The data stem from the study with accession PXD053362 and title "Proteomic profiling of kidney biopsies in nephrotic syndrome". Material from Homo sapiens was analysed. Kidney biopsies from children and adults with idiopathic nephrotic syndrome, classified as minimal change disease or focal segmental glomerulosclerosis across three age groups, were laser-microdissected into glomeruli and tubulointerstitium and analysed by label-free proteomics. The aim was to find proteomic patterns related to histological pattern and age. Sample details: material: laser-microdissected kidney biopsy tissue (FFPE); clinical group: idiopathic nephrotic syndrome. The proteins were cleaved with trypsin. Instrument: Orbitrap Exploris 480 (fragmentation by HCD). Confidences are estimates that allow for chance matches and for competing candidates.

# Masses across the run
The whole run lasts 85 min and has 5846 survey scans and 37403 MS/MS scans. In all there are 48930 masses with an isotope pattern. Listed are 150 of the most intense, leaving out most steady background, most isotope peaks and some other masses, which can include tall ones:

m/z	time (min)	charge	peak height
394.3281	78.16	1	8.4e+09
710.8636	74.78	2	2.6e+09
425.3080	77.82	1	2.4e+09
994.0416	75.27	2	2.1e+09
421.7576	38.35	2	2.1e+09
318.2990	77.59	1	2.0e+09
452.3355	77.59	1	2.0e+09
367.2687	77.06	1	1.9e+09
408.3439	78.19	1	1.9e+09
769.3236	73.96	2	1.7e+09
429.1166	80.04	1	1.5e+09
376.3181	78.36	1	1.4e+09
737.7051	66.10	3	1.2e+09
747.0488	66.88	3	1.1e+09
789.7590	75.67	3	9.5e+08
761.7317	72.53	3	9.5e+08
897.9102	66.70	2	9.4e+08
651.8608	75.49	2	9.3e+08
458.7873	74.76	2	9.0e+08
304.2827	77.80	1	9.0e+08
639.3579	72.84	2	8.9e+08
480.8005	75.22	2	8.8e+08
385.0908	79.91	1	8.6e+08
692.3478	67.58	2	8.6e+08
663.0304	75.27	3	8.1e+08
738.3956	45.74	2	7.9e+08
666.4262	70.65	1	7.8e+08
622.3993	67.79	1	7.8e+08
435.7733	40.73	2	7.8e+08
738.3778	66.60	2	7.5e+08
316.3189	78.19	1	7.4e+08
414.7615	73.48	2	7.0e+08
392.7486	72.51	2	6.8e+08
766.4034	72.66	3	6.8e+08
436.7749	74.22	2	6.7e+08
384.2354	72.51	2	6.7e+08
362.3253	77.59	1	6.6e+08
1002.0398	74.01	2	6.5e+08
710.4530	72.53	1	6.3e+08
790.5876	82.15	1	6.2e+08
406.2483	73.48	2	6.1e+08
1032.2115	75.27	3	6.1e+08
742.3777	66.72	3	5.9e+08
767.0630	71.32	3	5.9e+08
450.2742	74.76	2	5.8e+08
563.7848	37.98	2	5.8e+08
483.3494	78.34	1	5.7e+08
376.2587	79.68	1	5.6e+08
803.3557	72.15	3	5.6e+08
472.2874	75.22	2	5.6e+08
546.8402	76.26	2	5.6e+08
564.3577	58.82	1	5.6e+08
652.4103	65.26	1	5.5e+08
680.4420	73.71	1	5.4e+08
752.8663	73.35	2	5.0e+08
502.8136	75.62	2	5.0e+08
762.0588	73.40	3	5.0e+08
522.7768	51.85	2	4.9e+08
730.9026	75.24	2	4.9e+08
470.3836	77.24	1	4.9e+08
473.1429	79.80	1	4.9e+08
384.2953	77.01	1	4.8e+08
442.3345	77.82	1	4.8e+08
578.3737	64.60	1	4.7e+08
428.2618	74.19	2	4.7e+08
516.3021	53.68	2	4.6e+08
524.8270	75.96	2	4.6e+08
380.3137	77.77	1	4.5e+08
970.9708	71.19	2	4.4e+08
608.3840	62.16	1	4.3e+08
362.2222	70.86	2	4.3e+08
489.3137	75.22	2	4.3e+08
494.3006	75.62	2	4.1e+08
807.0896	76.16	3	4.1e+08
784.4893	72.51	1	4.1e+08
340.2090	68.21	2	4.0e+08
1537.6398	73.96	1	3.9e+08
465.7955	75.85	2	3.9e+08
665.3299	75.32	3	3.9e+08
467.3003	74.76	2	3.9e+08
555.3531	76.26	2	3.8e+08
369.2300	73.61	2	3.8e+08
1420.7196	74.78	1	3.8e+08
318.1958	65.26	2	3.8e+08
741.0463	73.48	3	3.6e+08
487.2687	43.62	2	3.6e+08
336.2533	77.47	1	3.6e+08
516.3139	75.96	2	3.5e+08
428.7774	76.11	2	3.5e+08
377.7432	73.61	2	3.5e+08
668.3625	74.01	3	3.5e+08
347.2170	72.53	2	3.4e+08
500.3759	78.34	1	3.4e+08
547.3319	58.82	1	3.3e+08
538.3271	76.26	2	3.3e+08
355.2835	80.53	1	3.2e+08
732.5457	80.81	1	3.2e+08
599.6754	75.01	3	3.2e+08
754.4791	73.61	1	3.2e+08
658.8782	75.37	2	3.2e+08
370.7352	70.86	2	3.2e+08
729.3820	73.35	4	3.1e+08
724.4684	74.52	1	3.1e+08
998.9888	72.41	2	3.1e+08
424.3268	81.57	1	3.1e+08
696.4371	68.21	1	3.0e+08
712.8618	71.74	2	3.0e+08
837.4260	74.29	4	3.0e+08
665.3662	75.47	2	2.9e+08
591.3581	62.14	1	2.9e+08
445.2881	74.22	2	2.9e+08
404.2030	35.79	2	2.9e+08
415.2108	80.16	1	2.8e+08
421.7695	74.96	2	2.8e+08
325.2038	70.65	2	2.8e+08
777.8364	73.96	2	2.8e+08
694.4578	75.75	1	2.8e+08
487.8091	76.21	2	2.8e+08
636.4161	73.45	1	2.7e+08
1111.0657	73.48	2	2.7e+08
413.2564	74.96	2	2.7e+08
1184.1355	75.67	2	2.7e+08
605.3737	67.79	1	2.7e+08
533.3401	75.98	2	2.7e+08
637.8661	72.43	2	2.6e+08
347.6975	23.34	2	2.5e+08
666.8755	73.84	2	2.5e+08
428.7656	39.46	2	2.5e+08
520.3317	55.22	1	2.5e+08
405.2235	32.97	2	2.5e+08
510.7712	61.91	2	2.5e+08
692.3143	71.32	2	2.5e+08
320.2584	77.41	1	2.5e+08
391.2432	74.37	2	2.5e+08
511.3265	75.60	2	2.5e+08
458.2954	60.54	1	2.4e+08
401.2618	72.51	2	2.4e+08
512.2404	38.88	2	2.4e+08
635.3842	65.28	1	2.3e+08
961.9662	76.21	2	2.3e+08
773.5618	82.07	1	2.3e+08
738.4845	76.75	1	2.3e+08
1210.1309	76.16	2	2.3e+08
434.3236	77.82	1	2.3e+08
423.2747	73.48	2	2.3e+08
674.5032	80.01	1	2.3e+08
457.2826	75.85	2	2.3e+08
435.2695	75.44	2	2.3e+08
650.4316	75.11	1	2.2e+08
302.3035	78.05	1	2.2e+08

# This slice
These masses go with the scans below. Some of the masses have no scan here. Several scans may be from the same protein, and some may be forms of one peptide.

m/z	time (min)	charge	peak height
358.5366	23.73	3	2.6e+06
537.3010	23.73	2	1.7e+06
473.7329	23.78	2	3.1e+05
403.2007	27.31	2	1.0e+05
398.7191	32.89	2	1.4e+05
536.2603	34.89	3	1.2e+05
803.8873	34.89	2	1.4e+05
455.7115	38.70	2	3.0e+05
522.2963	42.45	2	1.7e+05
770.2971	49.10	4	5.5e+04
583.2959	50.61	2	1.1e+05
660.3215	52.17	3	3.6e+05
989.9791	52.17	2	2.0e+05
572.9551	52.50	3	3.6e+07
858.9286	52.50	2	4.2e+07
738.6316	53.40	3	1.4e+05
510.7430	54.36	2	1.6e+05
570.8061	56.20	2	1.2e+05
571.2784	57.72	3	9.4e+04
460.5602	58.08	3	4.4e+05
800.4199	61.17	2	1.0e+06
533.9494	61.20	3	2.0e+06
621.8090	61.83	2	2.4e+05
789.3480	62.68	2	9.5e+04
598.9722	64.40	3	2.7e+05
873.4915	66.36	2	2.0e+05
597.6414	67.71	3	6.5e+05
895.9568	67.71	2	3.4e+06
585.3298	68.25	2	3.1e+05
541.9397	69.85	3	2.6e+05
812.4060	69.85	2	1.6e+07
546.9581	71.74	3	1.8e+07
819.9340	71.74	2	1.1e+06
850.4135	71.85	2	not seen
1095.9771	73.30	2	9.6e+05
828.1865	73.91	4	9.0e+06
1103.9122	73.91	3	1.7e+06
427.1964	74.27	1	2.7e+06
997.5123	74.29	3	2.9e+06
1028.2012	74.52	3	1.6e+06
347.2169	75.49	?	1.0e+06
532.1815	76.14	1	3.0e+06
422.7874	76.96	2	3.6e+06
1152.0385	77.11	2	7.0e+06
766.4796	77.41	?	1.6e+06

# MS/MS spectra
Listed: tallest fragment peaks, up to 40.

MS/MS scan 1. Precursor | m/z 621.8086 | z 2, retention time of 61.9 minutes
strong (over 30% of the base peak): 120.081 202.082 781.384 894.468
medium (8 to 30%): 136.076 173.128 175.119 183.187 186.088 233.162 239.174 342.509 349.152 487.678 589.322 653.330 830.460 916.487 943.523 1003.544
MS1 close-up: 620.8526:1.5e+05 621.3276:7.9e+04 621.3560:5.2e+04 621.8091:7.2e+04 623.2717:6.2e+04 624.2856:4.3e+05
Annotated peaks:
* 175.119 = y(1)
* 653.330 = y(5)
* 781.384 = y(7)
* 894.468 = y(8)
* 202.082 = b(2)
* 349.152 = b(3)
* 120.081 = imm(F)
* 136.076 = imm(Y)
Proposed peptide: SNFLGAYDSIR (99%)
From: Laminin subunit beta-2 (LAMB2, P55268)

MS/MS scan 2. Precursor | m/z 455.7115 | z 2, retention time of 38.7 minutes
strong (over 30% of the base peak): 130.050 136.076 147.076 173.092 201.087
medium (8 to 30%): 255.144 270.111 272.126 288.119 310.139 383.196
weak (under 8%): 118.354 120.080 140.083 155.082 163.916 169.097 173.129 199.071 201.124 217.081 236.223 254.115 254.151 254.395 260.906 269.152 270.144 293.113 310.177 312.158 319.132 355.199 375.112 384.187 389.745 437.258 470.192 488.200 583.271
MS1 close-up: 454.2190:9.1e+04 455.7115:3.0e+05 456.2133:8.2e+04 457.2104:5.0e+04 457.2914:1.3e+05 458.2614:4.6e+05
Annotated peaks:
* 147.076 = y(1)
* 310.139 = y(2)
* 201.087 = b(2)
* 272.126 = b(3)
* 488.200 = b(5)
* 130.050 = y(1)-NH3
* 293.113 = y(2)-NH3
* 254.115 = b(3)-H2O
* 470.192 = b(5)-H2O
* 583.271 = b(6)-H2O
* 173.092 = a(2)
* 173.129 = internal SL-CO
* 199.071 = internal ES-H2O
* 201.124 = internal SL
* 217.081 = internal ES
* 270.111 = internal AES-H2O
* 288.119 = internal AES
* 136.076 = imm(Y)
Proposed peptide: AEAESLYQ (98%)
From: Keratin, type II cytoskeletal 1 (KRT1, P04264) (or a close relative), a common contaminant

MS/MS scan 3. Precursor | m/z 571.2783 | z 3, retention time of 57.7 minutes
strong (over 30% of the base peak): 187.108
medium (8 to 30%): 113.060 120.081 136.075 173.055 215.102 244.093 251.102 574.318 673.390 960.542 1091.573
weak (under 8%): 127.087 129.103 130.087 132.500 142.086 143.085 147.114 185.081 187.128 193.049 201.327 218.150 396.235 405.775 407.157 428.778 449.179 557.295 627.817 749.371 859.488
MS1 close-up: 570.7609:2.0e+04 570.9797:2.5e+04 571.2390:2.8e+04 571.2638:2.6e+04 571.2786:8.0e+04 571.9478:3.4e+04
Annotated peaks:
* 147.114 = y(1)
* 218.150 = y(2)
* 574.318 = y(5)
* 673.390 = y(6)
* 859.488 = y(7)
* 960.542 = y(8)
* 1091.573 = y(9)
* 627.817 = y(10)++
* 749.371 = y(13)++
* 215.102 = b(2)
* 129.103 = y(1)-H2O
* 130.087 = y(1)-NH3
* 557.295 = y(5)-NH3
* 187.108 = a(2)
* 173.055 = internal DG
* 244.093 = internal DGA
* 407.157 = internal DGAY
* 136.075 = imm(Y)
Proposed peptide: DVDGAYMTK[+58.0055]VDLQAK (75%) or anything else (25%)
From: Keratin, type II cytoskeletal 1 (KRT1, P04264) (or a close relative), a common contaminant, if the peptide is right

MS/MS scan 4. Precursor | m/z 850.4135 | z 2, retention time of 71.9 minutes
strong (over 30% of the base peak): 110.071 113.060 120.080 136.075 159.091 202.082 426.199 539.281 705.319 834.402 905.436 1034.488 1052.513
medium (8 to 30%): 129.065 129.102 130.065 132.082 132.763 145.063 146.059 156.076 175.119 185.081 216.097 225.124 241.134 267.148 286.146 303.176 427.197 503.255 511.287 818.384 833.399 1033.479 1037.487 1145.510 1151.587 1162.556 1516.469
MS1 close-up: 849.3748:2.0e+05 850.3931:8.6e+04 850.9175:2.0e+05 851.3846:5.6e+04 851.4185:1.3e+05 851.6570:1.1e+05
Annotated peaks:
* 175.119 = y(1)
* 303.176 = y(2)
* 503.255 = y(4)
* 705.319 = y(6)
* 905.436 = y(8)
* 1033.479 = y(9)
* 286.146 = y(2)-NH3
* 225.124 = b(2)-NH3
* 426.199 = b(4)-NH3
* 539.281 = b(5)-NH3
* 1034.488 = y(9) M+1
Proposed peptide: QISNLQ[-17.0265]QSISDAEQR (50%) or QISN[-17.0265]LQQSISDAEQR (15%) or anything else (35%)
From: Keratin, type II cytoskeletal 1 (KRT1, P04264) (or a close relative), a common contaminant, if the peptide is right

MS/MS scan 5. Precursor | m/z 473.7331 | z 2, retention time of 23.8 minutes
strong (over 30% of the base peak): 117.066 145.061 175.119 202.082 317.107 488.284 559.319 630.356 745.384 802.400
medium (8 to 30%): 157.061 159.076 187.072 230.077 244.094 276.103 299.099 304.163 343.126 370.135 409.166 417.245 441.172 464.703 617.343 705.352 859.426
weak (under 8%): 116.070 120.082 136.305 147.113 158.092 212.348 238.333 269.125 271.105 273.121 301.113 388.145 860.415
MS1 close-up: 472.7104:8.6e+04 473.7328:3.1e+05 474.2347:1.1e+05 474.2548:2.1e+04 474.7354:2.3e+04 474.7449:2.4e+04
Annotated peaks:
* 175.119 = y(1)
* 304.163 = y(2)
* 417.245 = y(3)
* 488.284 = y(4)
* 559.319 = y(5)
* 630.356 = y(6)
* 745.384 = y(7)
* 802.400 = y(8)
* 859.426 = y(9)
* 145.061 = b(2)
* 202.082 = b(3)
* 317.107 = b(4)
* 388.145 = b(5)
* 158.092 = y(1)-NH3
* 299.099 = b(4)-H2O
* 370.135 = b(5)-H2O
* 441.172 = b(6)-H2O
* 117.066 = a(2)
* 159.076 = internal DA-CO
* 187.072 = internal DA
* 230.077 = internal GGD
* 244.094 = internal GDA
* 301.113 = internal GGDA
Proposed peptide: SGGDAAALER (99%)
From: Laminin subunit beta-2 (LAMB2, P55268)

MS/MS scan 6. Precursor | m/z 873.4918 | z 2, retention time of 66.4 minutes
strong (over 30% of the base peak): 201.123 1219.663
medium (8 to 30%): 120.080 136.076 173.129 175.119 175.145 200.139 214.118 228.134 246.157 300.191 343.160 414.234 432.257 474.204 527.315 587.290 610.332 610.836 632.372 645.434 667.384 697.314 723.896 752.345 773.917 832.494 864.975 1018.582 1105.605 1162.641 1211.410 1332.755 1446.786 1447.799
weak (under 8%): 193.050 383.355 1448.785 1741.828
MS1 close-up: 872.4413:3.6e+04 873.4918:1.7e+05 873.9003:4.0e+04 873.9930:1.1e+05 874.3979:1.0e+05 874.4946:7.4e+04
Annotated peaks:
* 175.119 = y(1)
* 246.157 = y(2)
* 432.257 = y(4)
* 632.372 = y(6)
* 832.494 = y(8)
* 1018.582 = y(9)
* 1105.605 = y(10)
* 1162.641 = y(11)
* 1219.663 = y(12)
* 610.332 = y(12)++
* 1332.755 = y(13)
* 1446.786 = y(14)
* 723.896 = y(14)++
* 201.123 = b(2)
* 300.191 = b(3)
* 414.234 = b(4)
* 527.315 = b(5)
* 173.129 = a(2)
* 864.975 = p-NH3++
* 200.139 = internal NL-CO
* 214.118 = internal VN
* 228.134 = internal NL
* 610.836 = y(12)++ M+1
* 1447.799 = y(14) M+1
Proposed peptide: SLVNLGGSK[+58.0055]SISISVAR (75%) or anything else (25%)
From: Keratin, type II cytoskeletal 1 (KRT1, P04264) (or a close relative), a common contaminant, if the peptide is right

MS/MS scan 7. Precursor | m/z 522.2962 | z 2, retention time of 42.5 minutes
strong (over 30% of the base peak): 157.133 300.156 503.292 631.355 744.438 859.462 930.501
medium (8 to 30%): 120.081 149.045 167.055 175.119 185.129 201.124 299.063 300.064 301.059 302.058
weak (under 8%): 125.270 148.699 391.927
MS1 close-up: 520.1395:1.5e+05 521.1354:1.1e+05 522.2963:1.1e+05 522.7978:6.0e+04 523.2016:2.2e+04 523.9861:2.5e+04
Annotated peaks:
* 175.119 = y(1)
* 503.292 = y(4)
* 631.355 = y(5)
* 744.438 = y(6)
* 859.462 = y(7)
* 930.501 = y(8)
* 185.129 = b(2)
* 300.156 = b(3)
* 157.133 = a(2)
Proposed peptide: IADLQSQLR (99%)
From: Laminin subunit alpha-5 (LAMA5, O15230)

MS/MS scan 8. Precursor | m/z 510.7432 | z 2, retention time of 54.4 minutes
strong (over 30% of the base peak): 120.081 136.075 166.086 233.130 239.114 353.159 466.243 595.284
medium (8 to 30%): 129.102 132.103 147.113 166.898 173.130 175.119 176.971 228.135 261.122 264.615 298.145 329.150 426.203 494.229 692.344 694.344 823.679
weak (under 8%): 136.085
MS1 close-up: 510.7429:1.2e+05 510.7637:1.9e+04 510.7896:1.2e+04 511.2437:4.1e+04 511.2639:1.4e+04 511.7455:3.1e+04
Annotated peaks:
* 166.086 = y(1)
* 329.150 = y(2)
* 426.203 = y(3)
* 239.114 = b(2)
* 353.159 = b(3)
* 466.243 = b(4)
* 595.284 = b(5)
* 298.145 = b(5)++
* 692.344 = b(6)
* 228.135 = internal NL
* 233.130 = internal PY-CO
* 261.122 = internal PY
* 120.081 = imm(F)
* 136.075 = imm(Y)
Proposed peptide: THNLEPYF (99%)
From: Keratin, type II cytoskeletal 1 (KRT1, P04264) (or a close relative), a common contaminant

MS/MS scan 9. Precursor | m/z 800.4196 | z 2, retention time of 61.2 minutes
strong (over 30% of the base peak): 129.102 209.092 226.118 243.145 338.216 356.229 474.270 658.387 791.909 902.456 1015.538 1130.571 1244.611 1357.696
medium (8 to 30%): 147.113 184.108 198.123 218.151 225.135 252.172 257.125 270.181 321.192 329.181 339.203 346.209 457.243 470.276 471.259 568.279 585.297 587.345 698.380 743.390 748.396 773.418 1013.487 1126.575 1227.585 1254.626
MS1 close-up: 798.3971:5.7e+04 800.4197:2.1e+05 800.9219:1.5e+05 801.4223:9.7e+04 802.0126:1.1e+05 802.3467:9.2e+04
Annotated peaks:
* 147.113 = y(1)
* 218.151 = y(2)
* 346.209 = y(3)
* 474.270 = y(4)
* 587.345 = y(5)
* 658.387 = y(6)
* 773.418 = y(7)
* 902.456 = y(8)
* 1015.538 = y(9)
* 1130.571 = y(10)
* 1244.611 = y(11)
* 1357.696 = y(12)
* 743.390 = y(13)++
* 243.145 = b(2)
* 356.229 = b(3)
* 470.276 = b(4)
* 585.297 = b(5)
* 698.380 = b(6)
* 1013.487 = b(9)
* 1126.575 = b(10)
* 1254.626 = b(11)
* 129.102 = y(1)-H2O
* 329.181 = y(3)-NH3
* 457.243 = y(4)-NH3
* 1227.585 = y(11)-NH3
* 225.135 = b(2)-H2O
* 226.118 = b(2)-NH3
* 338.216 = b(3)-H2O
* 339.203 = b(3)-NH3
* 568.279 = b(5)-NH3
* 791.909 = p-NH3++
* 257.125 = internal QQ
* 471.259 = internal KLND
Proposed peptide: NKLNDLEDALQQAK (99%)
From: Keratin, type II cytoskeletal 1 (KRT1, P04264) (or a close relative), a common contaminant

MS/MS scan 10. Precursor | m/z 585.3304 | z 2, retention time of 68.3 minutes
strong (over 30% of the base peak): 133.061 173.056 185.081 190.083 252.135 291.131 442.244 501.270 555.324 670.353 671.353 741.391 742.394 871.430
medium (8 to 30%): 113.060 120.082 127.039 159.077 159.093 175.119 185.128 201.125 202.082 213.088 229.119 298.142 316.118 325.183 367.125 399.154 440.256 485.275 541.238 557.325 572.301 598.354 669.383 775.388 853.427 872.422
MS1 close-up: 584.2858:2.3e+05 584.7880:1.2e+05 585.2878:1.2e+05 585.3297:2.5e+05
Annotated peaks:
* 133.061 = y(1)
* 190.083 = y(2)
* 291.131 = y(3)
* 501.270 = y(5)
* 572.301 = y(6)
* 185.128 = b(2)
* 598.354 = b(6)
* 669.383 = b(7)
* 173.056 = y(2)-NH3
Proposed peptide: LALSNVAPLTGN (99%)
From: Laminin subunit alpha-5 (LAMA5, O15230)

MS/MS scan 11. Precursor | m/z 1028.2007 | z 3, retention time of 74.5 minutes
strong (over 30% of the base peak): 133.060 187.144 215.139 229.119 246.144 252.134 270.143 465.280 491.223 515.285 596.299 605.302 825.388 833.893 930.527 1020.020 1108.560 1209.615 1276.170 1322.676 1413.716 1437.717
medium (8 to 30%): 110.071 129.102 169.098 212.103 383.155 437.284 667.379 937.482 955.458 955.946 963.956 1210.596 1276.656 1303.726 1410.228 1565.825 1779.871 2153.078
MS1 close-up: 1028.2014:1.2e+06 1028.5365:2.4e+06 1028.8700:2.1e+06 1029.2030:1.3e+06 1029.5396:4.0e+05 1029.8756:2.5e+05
Annotated peaks:
* 133.060 = y(1)
* 246.144 = y(2)
* 515.285 = y(5)
* 930.527 = y(9)
* 1303.726 = y(12)
* 465.280 = b(4)
* 937.482 = b(8)
* 1108.560 = b(10)
* 1209.615 = b(11)
* 605.302 = b(11)++
* 1322.676 = b(12)
* 1437.717 = b(13)
* 833.893 = b(15)++
* 1779.871 = b(16)
* 963.956 = b(17)++
* 2153.078 = b(19)
* 229.119 = y(2)-NH3
* 596.299 = b(11)-H2O++
* 825.388 = b(15)-NH3++
* 955.458 = b(17)-NH3++
* 1276.170 = b(23)-NH3++
* 1410.228 = b(26)-H2O++
* 437.284 = a(4)
* 169.098 = internal PA
* 187.144 = internal IT-CO
* 212.103 = internal PN
* 215.139 = internal IT
* 252.134 = internal PAT-H2O
* 270.143 = internal PAT
* 110.071 = imm(H)
Proposed peptide: IITHPNFNGNTLDNDIM[+15.9949]LIKLSSPATLN (90%)
From: Trypsin (P00761, Sus scrofa), a common contaminant

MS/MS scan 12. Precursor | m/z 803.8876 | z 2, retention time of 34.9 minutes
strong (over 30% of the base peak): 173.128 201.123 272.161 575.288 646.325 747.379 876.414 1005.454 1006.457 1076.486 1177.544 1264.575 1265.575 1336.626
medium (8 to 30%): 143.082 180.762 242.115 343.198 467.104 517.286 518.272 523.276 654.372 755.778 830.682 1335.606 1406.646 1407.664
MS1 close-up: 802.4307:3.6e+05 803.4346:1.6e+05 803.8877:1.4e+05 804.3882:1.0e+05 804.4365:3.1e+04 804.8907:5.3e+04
Annotated peaks:
* 518.272 = y(5)
* 575.288 = y(6)
* 646.325 = y(7)
* 747.379 = y(8)
* 876.414 = y(9)
* 1005.454 = y(10)
* 1076.486 = y(11)
* 1177.544 = y(12)
* 1264.575 = y(13)
* 1335.606 = y(14)
* 1406.646 = y(15)
* 201.123 = b(2)
* 272.161 = b(3)
* 343.198 = b(4)
* 173.128 = a(2)
* 143.082 = internal AA
* 1006.457 = y(10) M+1
* 1265.575 = y(13) M+1
Proposed peptide: SLAASTAEETAGSAQGR (99%)
From: Laminin subunit beta-2 (LAMB2, P55268)

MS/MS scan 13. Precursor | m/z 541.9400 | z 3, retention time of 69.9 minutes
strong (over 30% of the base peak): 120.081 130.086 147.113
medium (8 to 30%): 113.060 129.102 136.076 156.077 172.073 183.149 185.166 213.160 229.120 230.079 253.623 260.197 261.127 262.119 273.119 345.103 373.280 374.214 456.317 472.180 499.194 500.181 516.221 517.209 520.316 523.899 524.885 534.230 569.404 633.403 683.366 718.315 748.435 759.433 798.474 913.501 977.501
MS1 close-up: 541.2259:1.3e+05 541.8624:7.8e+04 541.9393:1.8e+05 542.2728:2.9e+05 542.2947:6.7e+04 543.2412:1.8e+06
Annotated peaks:
* 147.113 = y(1)
* 260.197 = y(2)
* 373.280 = y(3)
* 520.316 = y(4)
* 633.403 = y(5)
* 748.435 = y(6)
* 977.501 = y(8)
* 262.119 = b(2)
* 534.230 = b(5)
* 129.102 = y(1)-H2O
* 130.086 = y(1)-NH3
* 456.317 = y(4)-CH4SO
* 569.404 = y(5)-CH4SO
* 798.474 = y(7)-CH4SO
* 913.501 = y(8)-CH4SO
* 516.221 = b(5)-H2O
* 517.209 = b(5)-NH3
* 172.073 = internal NG
* 229.120 = internal LD
* 230.079 = internal DN
* 261.127 = internal IM[+15.9949]
* 273.119 = internal GNT
* 345.103 = internal DND
* 374.214 = internal IM[+15.9949]L
* 120.081 = imm(F)
Proposed peptide: FNGNTLDNDIM[+15.9949]LIK (99%)
From: Trypsin (P00761, Sus scrofa), a common contaminant

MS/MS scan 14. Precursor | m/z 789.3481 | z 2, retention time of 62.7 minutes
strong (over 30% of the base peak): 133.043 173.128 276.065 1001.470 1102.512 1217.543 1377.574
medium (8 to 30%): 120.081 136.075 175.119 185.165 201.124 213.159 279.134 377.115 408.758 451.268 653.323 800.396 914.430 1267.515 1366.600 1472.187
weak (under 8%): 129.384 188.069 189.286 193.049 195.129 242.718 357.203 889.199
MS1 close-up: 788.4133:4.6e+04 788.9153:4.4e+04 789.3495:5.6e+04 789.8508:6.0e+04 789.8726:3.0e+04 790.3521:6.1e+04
Annotated peaks:
* 175.119 = y(1)
* 451.268 = y(3)
* 653.323 = y(5)
* 800.396 = y(6)
* 914.430 = y(7)
* 1001.470 = y(8)
* 1102.512 = y(9)
* 1217.543 = y(10)
* 1377.574 = y(11)
* 201.124 = b(2)
* 173.128 = a(2)
* 276.065 = internal C[+57.0215]D
* 377.115 = internal C[+57.0215]DT
* 120.081 = imm(F)
* 133.043 = imm(C(cam))
* 136.075 = imm(Y)
Proposed peptide: SIC[+57.0215]DTSNFSDYIR (99%)
From: Ubiquitin-like modifier-activating enzyme 1 (UBA1, P22314)

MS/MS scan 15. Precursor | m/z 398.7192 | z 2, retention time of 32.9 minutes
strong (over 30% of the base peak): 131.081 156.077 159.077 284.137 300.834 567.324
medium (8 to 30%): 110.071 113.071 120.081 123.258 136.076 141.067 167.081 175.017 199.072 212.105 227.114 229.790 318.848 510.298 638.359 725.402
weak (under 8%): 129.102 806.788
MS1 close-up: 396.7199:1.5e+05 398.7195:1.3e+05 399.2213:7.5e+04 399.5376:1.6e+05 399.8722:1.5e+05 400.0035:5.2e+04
Annotated peaks:
* 156.077 = y(1)
* 227.114 = y(2)
* 284.137 = y(3)
* 510.298 = y(5)
* 567.324 = y(6)
* 638.359 = y(7)
* 725.402 = y(8)
* 159.077 = b(2)
* 141.067 = b(2)-H2O
* 212.105 = b(3)-H2O
* 131.081 = a(2)
* 110.071 = imm(H)
Proposed peptide: ASAGLLGAH (99%)
From: Complement C4-B (C4B, P0C0L5) (or a close relative)

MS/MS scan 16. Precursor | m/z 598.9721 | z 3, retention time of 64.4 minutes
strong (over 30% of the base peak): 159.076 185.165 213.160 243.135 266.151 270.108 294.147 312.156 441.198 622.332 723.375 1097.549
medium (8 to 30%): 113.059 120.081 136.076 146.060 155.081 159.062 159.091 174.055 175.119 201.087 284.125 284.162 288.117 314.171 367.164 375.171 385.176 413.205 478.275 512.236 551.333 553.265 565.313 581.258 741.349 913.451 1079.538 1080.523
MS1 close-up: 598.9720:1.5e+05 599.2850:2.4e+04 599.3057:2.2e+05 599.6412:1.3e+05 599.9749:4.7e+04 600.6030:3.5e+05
Annotated peaks:
* 175.119 = y(1)
* 478.275 = y(4)
* 565.313 = y(5)
* 622.332 = y(6)
* 723.375 = y(7)
* 913.451 = y(8)
* 1097.549 = y(10)
* 741.349 = y(14)++
* 213.160 = b(2)
* 1079.538 = y(10)-H2O
* 1080.523 = y(10)-NH3
* 185.165 = a(2)
* 270.108 = internal GET-H2O
* 284.125 = internal PGE
* 288.117 = internal GET
* 120.081 = imm(F)
* 159.091 = imm(W)
Proposed peptide: LVTPGETPSW[+3.9949]TGSGFVR (90%)
From: Laminin subunit beta-2 (LAMB2, P55268)

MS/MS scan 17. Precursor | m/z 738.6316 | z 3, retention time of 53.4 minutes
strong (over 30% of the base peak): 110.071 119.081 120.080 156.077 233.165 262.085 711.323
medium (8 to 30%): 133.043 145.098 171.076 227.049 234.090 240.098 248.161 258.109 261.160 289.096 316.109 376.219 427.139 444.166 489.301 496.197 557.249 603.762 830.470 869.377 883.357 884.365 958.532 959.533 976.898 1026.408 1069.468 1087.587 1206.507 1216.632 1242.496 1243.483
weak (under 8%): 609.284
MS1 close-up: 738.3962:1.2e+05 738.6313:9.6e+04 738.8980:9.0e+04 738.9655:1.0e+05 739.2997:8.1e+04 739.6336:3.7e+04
Annotated peaks:
* 156.077 = y(1)
* 316.109 = y(2)
* 444.166 = y(3)
* 557.249 = y(4)
* 711.323 = y(6)
* 883.357 = y(8)
* 1069.468 = y(9)
* 1206.507 = y(10)
* 603.762 = y(10)++
* 976.898 = y(16)++
* 262.085 = b(2)
* 427.139 = y(3)-NH3
* 234.090 = a(2)
* 240.098 = internal QE-H2O
* 258.109 = internal QE
* 289.096 = internal C[+57.0215]Q
* 496.197 = internal HWGD
* 110.071 = imm(H)
* 133.043 = imm(C(cam))
Proposed peptide: TC[+57.0215]SEC[+57.0215]QELHWGDPGLQC[+57.0215]H (99%)
From: Laminin subunit beta-2 (LAMB2, P55268)

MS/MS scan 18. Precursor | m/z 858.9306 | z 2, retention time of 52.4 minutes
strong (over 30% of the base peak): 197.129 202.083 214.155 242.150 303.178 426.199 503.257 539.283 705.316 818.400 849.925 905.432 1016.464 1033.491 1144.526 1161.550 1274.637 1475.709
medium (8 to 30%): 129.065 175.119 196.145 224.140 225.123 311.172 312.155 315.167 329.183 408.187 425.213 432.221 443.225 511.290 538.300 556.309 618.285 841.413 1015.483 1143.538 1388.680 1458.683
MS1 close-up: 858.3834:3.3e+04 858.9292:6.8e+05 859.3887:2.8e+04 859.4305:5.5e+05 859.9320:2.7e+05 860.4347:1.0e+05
Annotated peaks:
* 175.119 = y(1)
* 303.178 = y(2)
* 432.221 = y(3)
* 503.257 = y(4)
* 618.285 = y(5)
* 705.316 = y(6)
* 818.400 = y(7)
* 905.432 = y(8)
* 1033.491 = y(9)
* 1161.550 = y(10)
* 1274.637 = y(11)
* 1388.680 = y(12)
* 1475.709 = y(13)
* 242.150 = b(2)
* 329.183 = b(3)
* 443.225 = b(4)
* 556.309 = b(5)
* 1015.483 = y(9)-H2O
* 1016.464 = y(9)-NH3
* 1143.538 = y(10)-H2O
* 1144.526 = y(10)-NH3
* 1458.683 = y(13)-NH3
* 224.140 = b(2)-H2O
* 225.123 = b(2)-NH3
* 311.172 = b(3)-H2O
* 312.155 = b(3)-NH3
* 425.213 = b(4)-H2O
* 426.199 = b(4)-NH3
* 538.300 = b(5)-H2O
* 539.283 = b(5)-NH3
* 214.155 = a(2)
* 849.925 = p-H2O++
* 202.083 = internal SN
* 315.167 = internal ISN
Proposed peptide: QISNLQQSISDAEQR (99%)
From: Keratin, type II cytoskeletal 1 (KRT1, P04264) (or a close relative), a common contaminant

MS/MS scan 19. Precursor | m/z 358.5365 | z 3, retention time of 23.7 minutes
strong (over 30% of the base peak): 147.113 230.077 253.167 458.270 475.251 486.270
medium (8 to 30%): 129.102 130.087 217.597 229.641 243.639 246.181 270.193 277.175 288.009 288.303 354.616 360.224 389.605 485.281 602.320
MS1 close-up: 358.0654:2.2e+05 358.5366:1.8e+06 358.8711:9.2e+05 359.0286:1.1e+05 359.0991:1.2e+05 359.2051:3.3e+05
Annotated peaks:
* 147.113 = y(1)
* 246.181 = y(2)
* 360.224 = y(3)
* 475.251 = y(4)
* 270.193 = b(2)
* 486.270 = b(4)
* 243.639 = b(4)++
* 129.102 = y(1)-H2O
* 130.087 = y(1)-NH3
* 253.167 = b(2)-NH3
* 458.270 = a(4)
* 230.077 = internal DN
Proposed peptide: LRSEIDNVK (99%)
From: Keratin, type II cytoskeletal 1 (KRT1, P04264) (or a close relative), a common contaminant

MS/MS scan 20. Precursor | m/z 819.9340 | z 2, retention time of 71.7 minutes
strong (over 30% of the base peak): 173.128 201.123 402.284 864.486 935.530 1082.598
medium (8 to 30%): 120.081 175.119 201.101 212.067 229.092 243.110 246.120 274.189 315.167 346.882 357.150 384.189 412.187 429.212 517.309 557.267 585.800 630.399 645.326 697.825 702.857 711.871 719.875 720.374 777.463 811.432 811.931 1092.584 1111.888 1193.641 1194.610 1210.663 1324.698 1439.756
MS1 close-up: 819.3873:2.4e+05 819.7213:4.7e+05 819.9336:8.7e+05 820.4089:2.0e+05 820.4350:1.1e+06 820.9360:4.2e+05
Annotated peaks:
* 175.119 = y(1)
* 274.189 = y(2)
* 402.284 = y(3)
* 517.309 = y(4)
* 630.399 = y(5)
* 777.463 = y(6)
* 864.486 = y(7)
* 935.530 = y(8)
* 1082.598 = y(9)
* 1210.663 = y(10)
* 1324.698 = y(11)
* 719.875 = y(12)++
* 201.123 = b(2)
* 315.167 = b(3)
* 429.212 = b(4)
* 557.267 = b(5)
* 1193.641 = y(10)-NH3
* 412.187 = b(4)-NH3
* 173.128 = a(2)
* 229.092 = internal NN
* 243.110 = internal NQ
* 357.150 = internal NNQ
* 120.081 = imm(F)
* 720.374 = y(12)++ M+1
Proposed peptide: SLNNQFASFIDKVR (99%)
From: Keratin, type II cytoskeletal 1 (KRT1, P04264) (or a close relative), a common contaminant

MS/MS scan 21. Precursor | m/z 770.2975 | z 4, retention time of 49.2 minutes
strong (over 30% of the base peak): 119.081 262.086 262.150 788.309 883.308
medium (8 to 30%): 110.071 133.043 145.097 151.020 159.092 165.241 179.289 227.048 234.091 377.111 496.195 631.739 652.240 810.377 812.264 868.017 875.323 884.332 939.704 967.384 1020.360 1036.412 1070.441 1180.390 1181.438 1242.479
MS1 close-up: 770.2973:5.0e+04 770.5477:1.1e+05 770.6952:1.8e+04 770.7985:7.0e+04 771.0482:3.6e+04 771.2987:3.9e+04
Compared with scan 17, this peptide measures about 864.29 Da heavier. Shared peaks include scan 17's b(2). Shifted by that mass: that scan's y(1) to 1020.360 (y(8) here), y(2) to 1180.390 (y(9) here).
Annotated peaks:
* 262.150 = y(2)
* 652.240 = y(5)
* 812.264 = y(6)
* 883.308 = y(7)
* 1020.360 = y(8)
* 1180.390 = y(9)
* 788.309 = y(13)++
* 967.384 = y(16)++
* 939.704 = y(23)+++
* 262.086 = b(2)
* 234.091 = a(2)
* 377.111 = internal C[+57.0215]SE
* 496.195 = internal HWGD
* 110.071 = imm(H)
* 133.043 = imm(C(cam))
* 159.092 = imm(W)
Proposed peptide: TC[+57.0215]SEC[+57.0215]QELHWGDPGLQC[+57.0215]HAC[+57.0215]DC[+57.0215]DSR (90%)
From: Laminin subunit beta-2 (LAMB2, P55268)

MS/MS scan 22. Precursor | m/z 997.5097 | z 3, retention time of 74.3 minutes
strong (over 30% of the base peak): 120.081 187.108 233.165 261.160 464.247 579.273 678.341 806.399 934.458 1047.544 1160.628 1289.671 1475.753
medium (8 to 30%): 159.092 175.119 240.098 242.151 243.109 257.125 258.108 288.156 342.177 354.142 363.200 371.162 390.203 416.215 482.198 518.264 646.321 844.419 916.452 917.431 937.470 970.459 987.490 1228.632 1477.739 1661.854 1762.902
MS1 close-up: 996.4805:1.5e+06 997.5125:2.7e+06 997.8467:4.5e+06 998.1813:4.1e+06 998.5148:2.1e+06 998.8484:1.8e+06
Annotated peaks:
* 175.119 = y(1)
* 363.200 = y(3)
* 464.247 = y(4)
* 579.273 = y(5)
* 678.341 = y(6)
* 806.399 = y(7)
* 934.458 = y(8)
* 1047.544 = y(9)
* 1160.628 = y(10)
* 1289.671 = y(11)
* 1475.753 = y(12)
* 1661.854 = y(13)
* 1762.902 = y(14)
* 261.160 = b(2)
* 390.203 = b(3)
* 518.264 = b(4)
* 646.321 = b(5)
* 987.490 = b(8)
* 1228.632 = b(10)
* 916.452 = y(8)-H2O
* 917.431 = y(8)-NH3
* 937.470 = y(15)-NH3++
* 970.459 = b(8)-NH3
* 233.165 = a(2)
* 240.098 = internal EQ-H2O
* 242.151 = internal LQ
* 243.109 = internal QN
* 257.125 = internal QQ
* 258.108 = internal EQ
* 288.156 = internal TK[+58.0055]
* 342.177 = internal NQV
* 416.215 = internal QTK[+58.0055]
* 120.081 = imm(F)
* 159.092 = imm(W)
Proposed peptide: FLEQQNQVLQTK[+58.0055]WELLQQVDTSTR (75%) or anything else (25%)
From: Keratin, type II cytoskeletal 1 (KRT1, P04264) (or a close relative), a common contaminant, if the peptide is right

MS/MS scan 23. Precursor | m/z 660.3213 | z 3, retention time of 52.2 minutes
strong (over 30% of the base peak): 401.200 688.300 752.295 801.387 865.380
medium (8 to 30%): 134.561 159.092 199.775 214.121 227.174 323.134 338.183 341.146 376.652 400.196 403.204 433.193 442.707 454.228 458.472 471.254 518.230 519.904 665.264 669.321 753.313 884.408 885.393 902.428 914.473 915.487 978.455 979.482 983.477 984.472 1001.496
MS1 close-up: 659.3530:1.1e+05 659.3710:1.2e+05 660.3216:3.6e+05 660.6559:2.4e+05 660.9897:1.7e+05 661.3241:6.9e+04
Annotated peaks:
* 403.204 = y(3)
* 518.230 = y(4)
* 665.264 = y(5)
* 752.295 = y(6)
* 376.652 = y(6)++
* 865.380 = y(7)
* 433.193 = y(7)++
* 978.455 = y(8)
* 471.254 = b(4)
* 688.300 = y(6)-CH4SO
* 801.387 = y(7)-CH4SO
* 341.146 = b(3)-NH3
* 454.228 = b(4)-NH3
* 669.321 = b(6)-H2O
* 884.408 = b(8)-H2O
* 885.393 = b(8)-NH3
* 983.477 = b(9)-H2O
* 227.174 = internal IL
* 984.472 = b(9)-H2O M+1
Proposed peptide: QTQISETNVILSM[+15.9949]DNNR (99%)
From: Keratin, type II cytoskeletal 1 (KRT1, P04264) (or a close relative), a common contaminant

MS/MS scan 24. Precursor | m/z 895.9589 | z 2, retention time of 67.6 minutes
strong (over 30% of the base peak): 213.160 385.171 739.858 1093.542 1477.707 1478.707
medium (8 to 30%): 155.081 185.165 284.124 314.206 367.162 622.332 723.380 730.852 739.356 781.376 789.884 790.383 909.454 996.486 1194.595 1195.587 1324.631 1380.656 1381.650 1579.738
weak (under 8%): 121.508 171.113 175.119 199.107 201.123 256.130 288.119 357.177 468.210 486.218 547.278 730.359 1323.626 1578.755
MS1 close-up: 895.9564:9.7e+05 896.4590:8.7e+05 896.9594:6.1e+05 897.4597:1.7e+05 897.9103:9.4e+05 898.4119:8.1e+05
Against scan 16, this peptide measures about 3.99 Da lighter. The peaks in common include scan 16's b(2), y(1), y(6) and y(7). Shifted by that mass, divided by the ion's charge: that scan's y(8) to 909.454, y(10) to 1093.542, y(14)++ to 739.356.
Annotated peaks:
* 175.119 = y(1)
* 622.332 = y(6)
* 723.380 = y(7)
* 909.454 = y(8)
* 996.486 = y(9)
* 1093.542 = y(10)
* 547.278 = y(10)++
* 1194.595 = y(11)
* 1323.626 = y(12)
* 1380.656 = y(13)
* 1477.707 = y(14)
* 739.356 = y(14)++
* 1578.755 = y(15)
* 789.884 = y(15)++
* 213.160 = b(2)
* 314.206 = b(3)
* 730.359 = y(14)-H2O++
* 730.852 = y(14)-NH3++
* 781.376 = y(15)-NH3++
* 185.165 = a(2)
* 155.081 = internal PG
* 171.113 = internal TP-CO
* 199.107 = internal TP
* 201.123 = internal VT
* 256.130 = internal TPG
* 284.124 = internal PGE
* 288.119 = internal GET
* 385.171 = internal TPGE
* 739.858 = y(14)++ M+1
* 1324.631 = y(12) M+1
* 1381.650 = y(13) M+1
* 1478.707 = y(14) M+1
Proposed peptide: LVTPGETPSWTGSGFVR (99%)
From: Laminin subunit beta-2 (LAMB2, P55268)

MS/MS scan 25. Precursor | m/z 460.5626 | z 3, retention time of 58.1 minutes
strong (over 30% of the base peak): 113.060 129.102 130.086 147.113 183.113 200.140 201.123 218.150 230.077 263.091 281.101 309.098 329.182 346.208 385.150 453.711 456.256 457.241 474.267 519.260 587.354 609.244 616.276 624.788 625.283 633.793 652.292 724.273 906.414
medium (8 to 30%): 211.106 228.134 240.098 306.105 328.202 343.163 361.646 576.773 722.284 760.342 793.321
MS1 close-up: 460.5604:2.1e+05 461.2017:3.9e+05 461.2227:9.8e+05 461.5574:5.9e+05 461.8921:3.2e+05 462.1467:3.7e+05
Relative to scan 9, this peptide measures about 220.16 Da lighter. The peaks in common include scan 9's y(1), y(2), y(3), y(4) and y(5). Moved by the same mass: scan 9's b(9) to 793.321 (b(7) here), b(10) to 906.414 (b(8) here).
Annotated peaks:
* 147.113 = y(1)
* 218.150 = y(2)
* 346.208 = y(3)
* 474.267 = y(4)
* 587.354 = y(5)
* 519.260 = y(9)++
* 576.773 = y(10)++
* 633.793 = y(11)++
* 228.134 = b(2)
* 343.163 = b(3)
* 722.284 = b(6)
* 793.321 = b(7)
* 906.414 = b(8)
* 129.102 = y(1)-H2O
* 130.086 = y(1)-NH3
* 201.123 = y(2)-NH3
* 329.182 = y(3)-NH3
* 456.256 = y(4)-H2O
* 457.241 = y(4)-NH3
* 453.711 = y(8)-H2O++
* 624.788 = y(11)-H2O++
* 625.283 = y(11)-NH3++
* 211.106 = b(2)-NH3
* 200.140 = a(2)
* 230.077 = internal ND
Proposed peptide: LNDLEDALQQAK with a sodium ion in place of a proton (+21.982 Da) (unlocalised) (90%)
From: Keratin, type II cytoskeletal 1 (KRT1, P04264) (or a close relative), a common contaminant

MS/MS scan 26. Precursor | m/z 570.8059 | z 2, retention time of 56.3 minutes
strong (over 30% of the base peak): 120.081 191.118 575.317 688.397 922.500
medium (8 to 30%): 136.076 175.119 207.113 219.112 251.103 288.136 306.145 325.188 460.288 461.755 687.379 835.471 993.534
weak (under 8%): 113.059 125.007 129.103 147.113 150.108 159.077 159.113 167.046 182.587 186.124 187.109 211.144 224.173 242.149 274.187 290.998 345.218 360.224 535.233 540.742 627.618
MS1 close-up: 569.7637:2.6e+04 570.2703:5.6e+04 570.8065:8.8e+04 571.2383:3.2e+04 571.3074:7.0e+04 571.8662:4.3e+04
Annotated peaks:
* 175.119 = y(1)
* 274.187 = y(2)
* 460.288 = y(3)
* 575.317 = y(4)
* 688.397 = y(5)
* 835.471 = y(6)
* 922.500 = y(7)
* 461.755 = y(7)++
* 993.534 = y(8)
* 219.112 = b(2)
* 306.145 = b(3)
* 288.136 = b(3)-H2O
* 191.118 = a(2)
* 159.077 = internal AS
* 120.081 = imm(F)
Proposed peptide: FASFIDK[+58.0055]VR (75%) or anything else (25%)
From: Keratin, type II cytoskeletal 1 (KRT1, P04264) (or a close relative), a common contaminant, if the peptide is right

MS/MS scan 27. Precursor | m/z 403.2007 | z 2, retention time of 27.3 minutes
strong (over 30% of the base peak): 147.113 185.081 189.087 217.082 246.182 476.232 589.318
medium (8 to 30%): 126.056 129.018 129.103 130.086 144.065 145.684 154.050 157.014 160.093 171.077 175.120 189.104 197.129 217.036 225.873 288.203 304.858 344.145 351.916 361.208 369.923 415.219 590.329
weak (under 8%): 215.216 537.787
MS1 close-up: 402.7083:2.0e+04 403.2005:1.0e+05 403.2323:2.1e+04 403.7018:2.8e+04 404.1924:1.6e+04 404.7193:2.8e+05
Annotated peaks:
* 147.113 = y(1)
* 246.182 = y(2)
* 361.208 = y(3)
* 476.232 = y(4)
* 589.318 = y(5)
* 217.082 = b(2)
* 129.103 = y(1)-H2O
* 130.086 = y(1)-NH3
* 189.087 = a(2)
* 344.145 = internal IDN[+0.9840]
Proposed peptide: SEIDN[+0.9840]VK (99%)
From: Keratin, type II cytoskeletal 1 (KRT1, P04264) (or a close relative), a common contaminant

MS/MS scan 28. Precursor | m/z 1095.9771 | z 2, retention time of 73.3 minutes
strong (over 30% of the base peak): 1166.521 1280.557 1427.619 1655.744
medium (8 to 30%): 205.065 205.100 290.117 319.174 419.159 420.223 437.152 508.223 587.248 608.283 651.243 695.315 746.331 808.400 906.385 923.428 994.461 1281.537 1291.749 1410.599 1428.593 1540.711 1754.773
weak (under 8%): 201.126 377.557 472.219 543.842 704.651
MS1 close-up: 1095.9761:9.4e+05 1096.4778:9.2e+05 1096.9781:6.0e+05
Annotated peaks:
* 319.174 = y(3)
* 420.223 = y(4)
* 608.283 = y(6)
* 695.315 = y(7)
* 808.400 = y(8)
* 923.428 = y(9)
* 994.461 = y(10)
* 1166.521 = y(12)
* 1280.557 = y(13)
* 1427.619 = y(14)
* 1540.711 = y(15)
* 1655.744 = y(16)
* 290.117 = b(3)
* 437.152 = b(4)
* 651.243 = b(6)
* 906.385 = y(9)-NH3
* 1410.599 = y(14)-NH3
* 587.248 = b(6)-CH4SO
* 746.331 = b(7)-H2O
* 205.100 = a(2)
* 205.065 = internal GM[+15.9949]
* 419.159 = internal GM[+15.9949]VD
Proposed peptide: TMGM[+15.9949]VDIFNGDADLSGMTGSR (90%) or TM[+15.9949]GMVDIFNGDADLSGMTGSR (10%)
From: Serpin B3 (SERPINB3, P29508)

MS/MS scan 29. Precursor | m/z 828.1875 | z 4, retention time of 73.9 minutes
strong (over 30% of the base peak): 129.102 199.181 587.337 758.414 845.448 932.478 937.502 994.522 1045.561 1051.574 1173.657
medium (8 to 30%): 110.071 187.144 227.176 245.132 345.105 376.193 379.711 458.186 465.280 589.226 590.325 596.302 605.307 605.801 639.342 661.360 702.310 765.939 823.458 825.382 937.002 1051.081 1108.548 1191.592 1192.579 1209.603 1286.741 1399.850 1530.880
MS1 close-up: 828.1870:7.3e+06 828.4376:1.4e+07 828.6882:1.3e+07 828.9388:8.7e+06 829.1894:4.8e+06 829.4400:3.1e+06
Against scan 11, this peptide measures about 227.14 Da heavier. The peaks in common include scan 11's b(4), b(8), b(10), b(11) and b(11)++. Shifted by that mass: scan 11's y(12) to 1530.880 (y(14) here).
Annotated peaks:
* 376.193 = y(3)
* 590.325 = y(5)
* 661.360 = y(6)
* 758.414 = y(7)
* 379.711 = y(7)++
* 845.448 = y(8)
* 932.478 = y(9)
* 1045.561 = y(10)
* 1173.657 = y(11)
* 587.337 = y(11)++
* 1286.741 = y(12)
* 1399.850 = y(13)
* 1530.880 = y(14)
* 765.939 = y(14)++
* 937.002 = y(17)++
* 1051.081 = y(19)++
* 227.176 = b(2)
* 465.280 = b(4)
* 823.458 = b(7)
* 937.502 = b(8)
* 994.522 = b(9)
* 1108.548 = b(10)
* 1209.603 = b(11)
* 605.307 = b(11)++
* 1191.592 = b(11)-H2O
* 1192.579 = b(11)-NH3
* 596.302 = b(11)-H2O++
* 825.382 = b(15)-NH3++
* 199.181 = a(2)
* 245.132 = internal IM
* 345.105 = internal DND
* 458.186 = internal LDND
* 110.071 = imm(H)
* 1051.574 = y(19)++ M+1
Proposed peptide: IITHPNFNGNTLDNDIMLIKLSSPATLNSR (99%)
From: Trypsin (P00761, Sus scrofa), a common contaminant

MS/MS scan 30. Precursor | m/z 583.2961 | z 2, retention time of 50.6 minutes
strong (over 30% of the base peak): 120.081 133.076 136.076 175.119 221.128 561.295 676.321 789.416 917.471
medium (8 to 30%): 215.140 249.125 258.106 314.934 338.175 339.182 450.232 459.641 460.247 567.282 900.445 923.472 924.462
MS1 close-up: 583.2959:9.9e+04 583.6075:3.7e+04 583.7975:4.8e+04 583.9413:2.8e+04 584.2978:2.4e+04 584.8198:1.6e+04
Annotated peaks:
* 175.119 = y(1)
* 460.247 = y(4)
* 561.295 = y(5)
* 676.321 = y(6)
* 789.416 = y(7)
* 917.471 = y(8)
* 249.125 = b(2)
* 900.445 = y(8)-NH3
* 450.232 = y(8)-H2O++
* 221.128 = a(2)
* 120.081 = imm(F)
Proposed peptide: TFQLDTAVDR (99%)
From: Laminin subunit alpha-5 (LAMA5, O15230)

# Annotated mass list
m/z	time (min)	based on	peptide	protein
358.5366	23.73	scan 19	LRSEIDNVK	KRT1 (or a close relative), a contaminant
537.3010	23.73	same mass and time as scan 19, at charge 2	LRSEIDNVK	KRT1 (or a close relative), a contaminant
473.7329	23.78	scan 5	SGGDAAALER	LAMB2
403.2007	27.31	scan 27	SEIDN[+0.9840]VK	KRT1 (or a close relative), a contaminant
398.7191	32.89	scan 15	ASAGLLGAH	C4B (or a close relative)
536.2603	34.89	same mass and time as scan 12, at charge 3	SLAASTAEETAGSAQGR	LAMB2
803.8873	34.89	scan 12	SLAASTAEETAGSAQGR	LAMB2
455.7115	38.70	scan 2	AEAESLYQ	KRT1 (or a close relative), a contaminant
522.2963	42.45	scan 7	IADLQSQLR	LAMA5
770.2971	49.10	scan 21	TC[+57.0215]SEC[+57.0215]QELHWGDPGLQC[+57.0215]HAC[+57.0215]DC[+57.0215]DSR	LAMB2
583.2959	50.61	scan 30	TFQLDTAVDR	LAMA5
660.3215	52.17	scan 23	QTQISETNVILSM[+15.9949]DNNR	KRT1 (or a close relative), a contaminant
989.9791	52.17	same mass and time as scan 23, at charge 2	QTQISETNVILSM[+15.9949]DNNR	KRT1 (or a close relative), a contaminant
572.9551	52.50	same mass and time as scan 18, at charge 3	QISNLQQSISDAEQR	KRT1 (or a close relative), a contaminant
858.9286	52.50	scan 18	QISNLQQSISDAEQR	KRT1 (or a close relative), a contaminant
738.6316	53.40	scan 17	TC[+57.0215]SEC[+57.0215]QELHWGDPGLQC[+57.0215]H	LAMB2
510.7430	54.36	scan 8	THNLEPYF	KRT1 (or a close relative), a contaminant
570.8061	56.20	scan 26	FASFIDK[+58.0055]VR (uncertain)	KRT1 (or a close relative), a contaminant, if the peptide is right
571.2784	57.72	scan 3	DVDGAYMTK[+58.0055]VDLQAK (uncertain)	KRT1 (or a close relative), a contaminant, if the peptide is right
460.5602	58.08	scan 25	LNDLEDALQQAK with a sodium ion in place of a proton (+21.982 Da) (unlocalised)	KRT1 (or a close relative), a contaminant
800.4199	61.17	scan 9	NKLNDLEDALQQAK	KRT1 (or a close relative), a contaminant
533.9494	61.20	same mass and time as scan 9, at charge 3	NKLNDLEDALQQAK	KRT1 (or a close relative), a contaminant
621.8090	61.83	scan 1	SNFLGAYDSIR	LAMB2
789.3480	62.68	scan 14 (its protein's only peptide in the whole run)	SIC[+57.0215]DTSNFSDYIR	UBA1 (rests on one peptide)
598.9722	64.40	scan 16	LVTPGETPSW[+3.9949]TGSGFVR	LAMB2
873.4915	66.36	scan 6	SLVNLGGSK[+58.0055]SISISVAR (uncertain)	KRT1 (or a close relative), a contaminant, if the peptide is right
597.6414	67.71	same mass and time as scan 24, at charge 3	LVTPGETPSWTGSGFVR	LAMB2
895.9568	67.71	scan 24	LVTPGETPSWTGSGFVR	LAMB2
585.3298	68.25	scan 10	LALSNVAPLTGN	LAMA5
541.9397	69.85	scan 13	FNGNTLDNDIM[+15.9949]LIK	Trypsin (P00761) of Sus scrofa, a contaminant
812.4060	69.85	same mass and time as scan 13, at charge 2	FNGNTLDNDIM[+15.9949]LIK	Trypsin (P00761) of Sus scrofa, a contaminant
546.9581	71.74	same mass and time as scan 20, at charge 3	SLNNQFASFIDKVR	KRT1 (or a close relative), a contaminant
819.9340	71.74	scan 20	SLNNQFASFIDKVR	KRT1 (or a close relative), a contaminant
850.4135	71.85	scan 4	QISNLQ[-17.0265]QSISDAEQR (uncertain)	KRT1 (or a close relative), a contaminant, if the peptide is right
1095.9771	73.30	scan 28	TMGM[+15.9949]VDIFNGDADLSGMTGSR (site uncertain)	SERPINB3
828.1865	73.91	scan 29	IITHPNFNGNTLDNDIMLIKLSSPATLNSR	Trypsin (P00761) of Sus scrofa, a contaminant
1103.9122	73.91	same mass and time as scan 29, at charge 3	IITHPNFNGNTLDNDIMLIKLSSPATLNSR	Trypsin (P00761) of Sus scrofa, a contaminant
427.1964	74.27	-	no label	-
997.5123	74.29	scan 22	FLEQQNQVLQTK[+58.0055]WELLQQVDTSTR (uncertain)	KRT1 (or a close relative), a contaminant, if the peptide is right
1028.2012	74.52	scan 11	IITHPNFNGNTLDNDIM[+15.9949]LIKLSSPATLN	Trypsin (P00761) of Sus scrofa, a contaminant
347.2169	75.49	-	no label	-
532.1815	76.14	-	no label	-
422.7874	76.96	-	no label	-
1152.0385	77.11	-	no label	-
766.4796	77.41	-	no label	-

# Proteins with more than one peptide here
- Scans 1, 5, 12, 16, 17, 21 and 24: 6 peptides of Laminin subunit beta-2 (LAMB2, P55268). These scans cover residues 585-601, 731-740, 1124-1148, 1324-1334 and 1678-1694 of its 1798 residues.
- Scans 2, 8, 9, 18, 19, 20, 23, 25 and 27: 9 peptides of Keratin, type II cytoskeletal 1 (KRT1, P04264), a common contaminant. These scans cover residues 186-199, 224-231, 327-343, 367-374, 408-416, 418-432 and 442-455 of its 644 residues. Scans 3, 4, 6, 22 and 26 may belong here too.
- Scans 7, 10 and 30: 3 peptides of Laminin subunit alpha-5 (LAMA5, O15230). These scans cover residues 2212-2220, 2918-2927 and 3135-3146 of its 3695 residues.
- Scans 11, 13 and 29: 3 peptides of Trypsin (P00761, Sus scrofa), a common contaminant. These scans cover residues 78-107 of its 231 residues.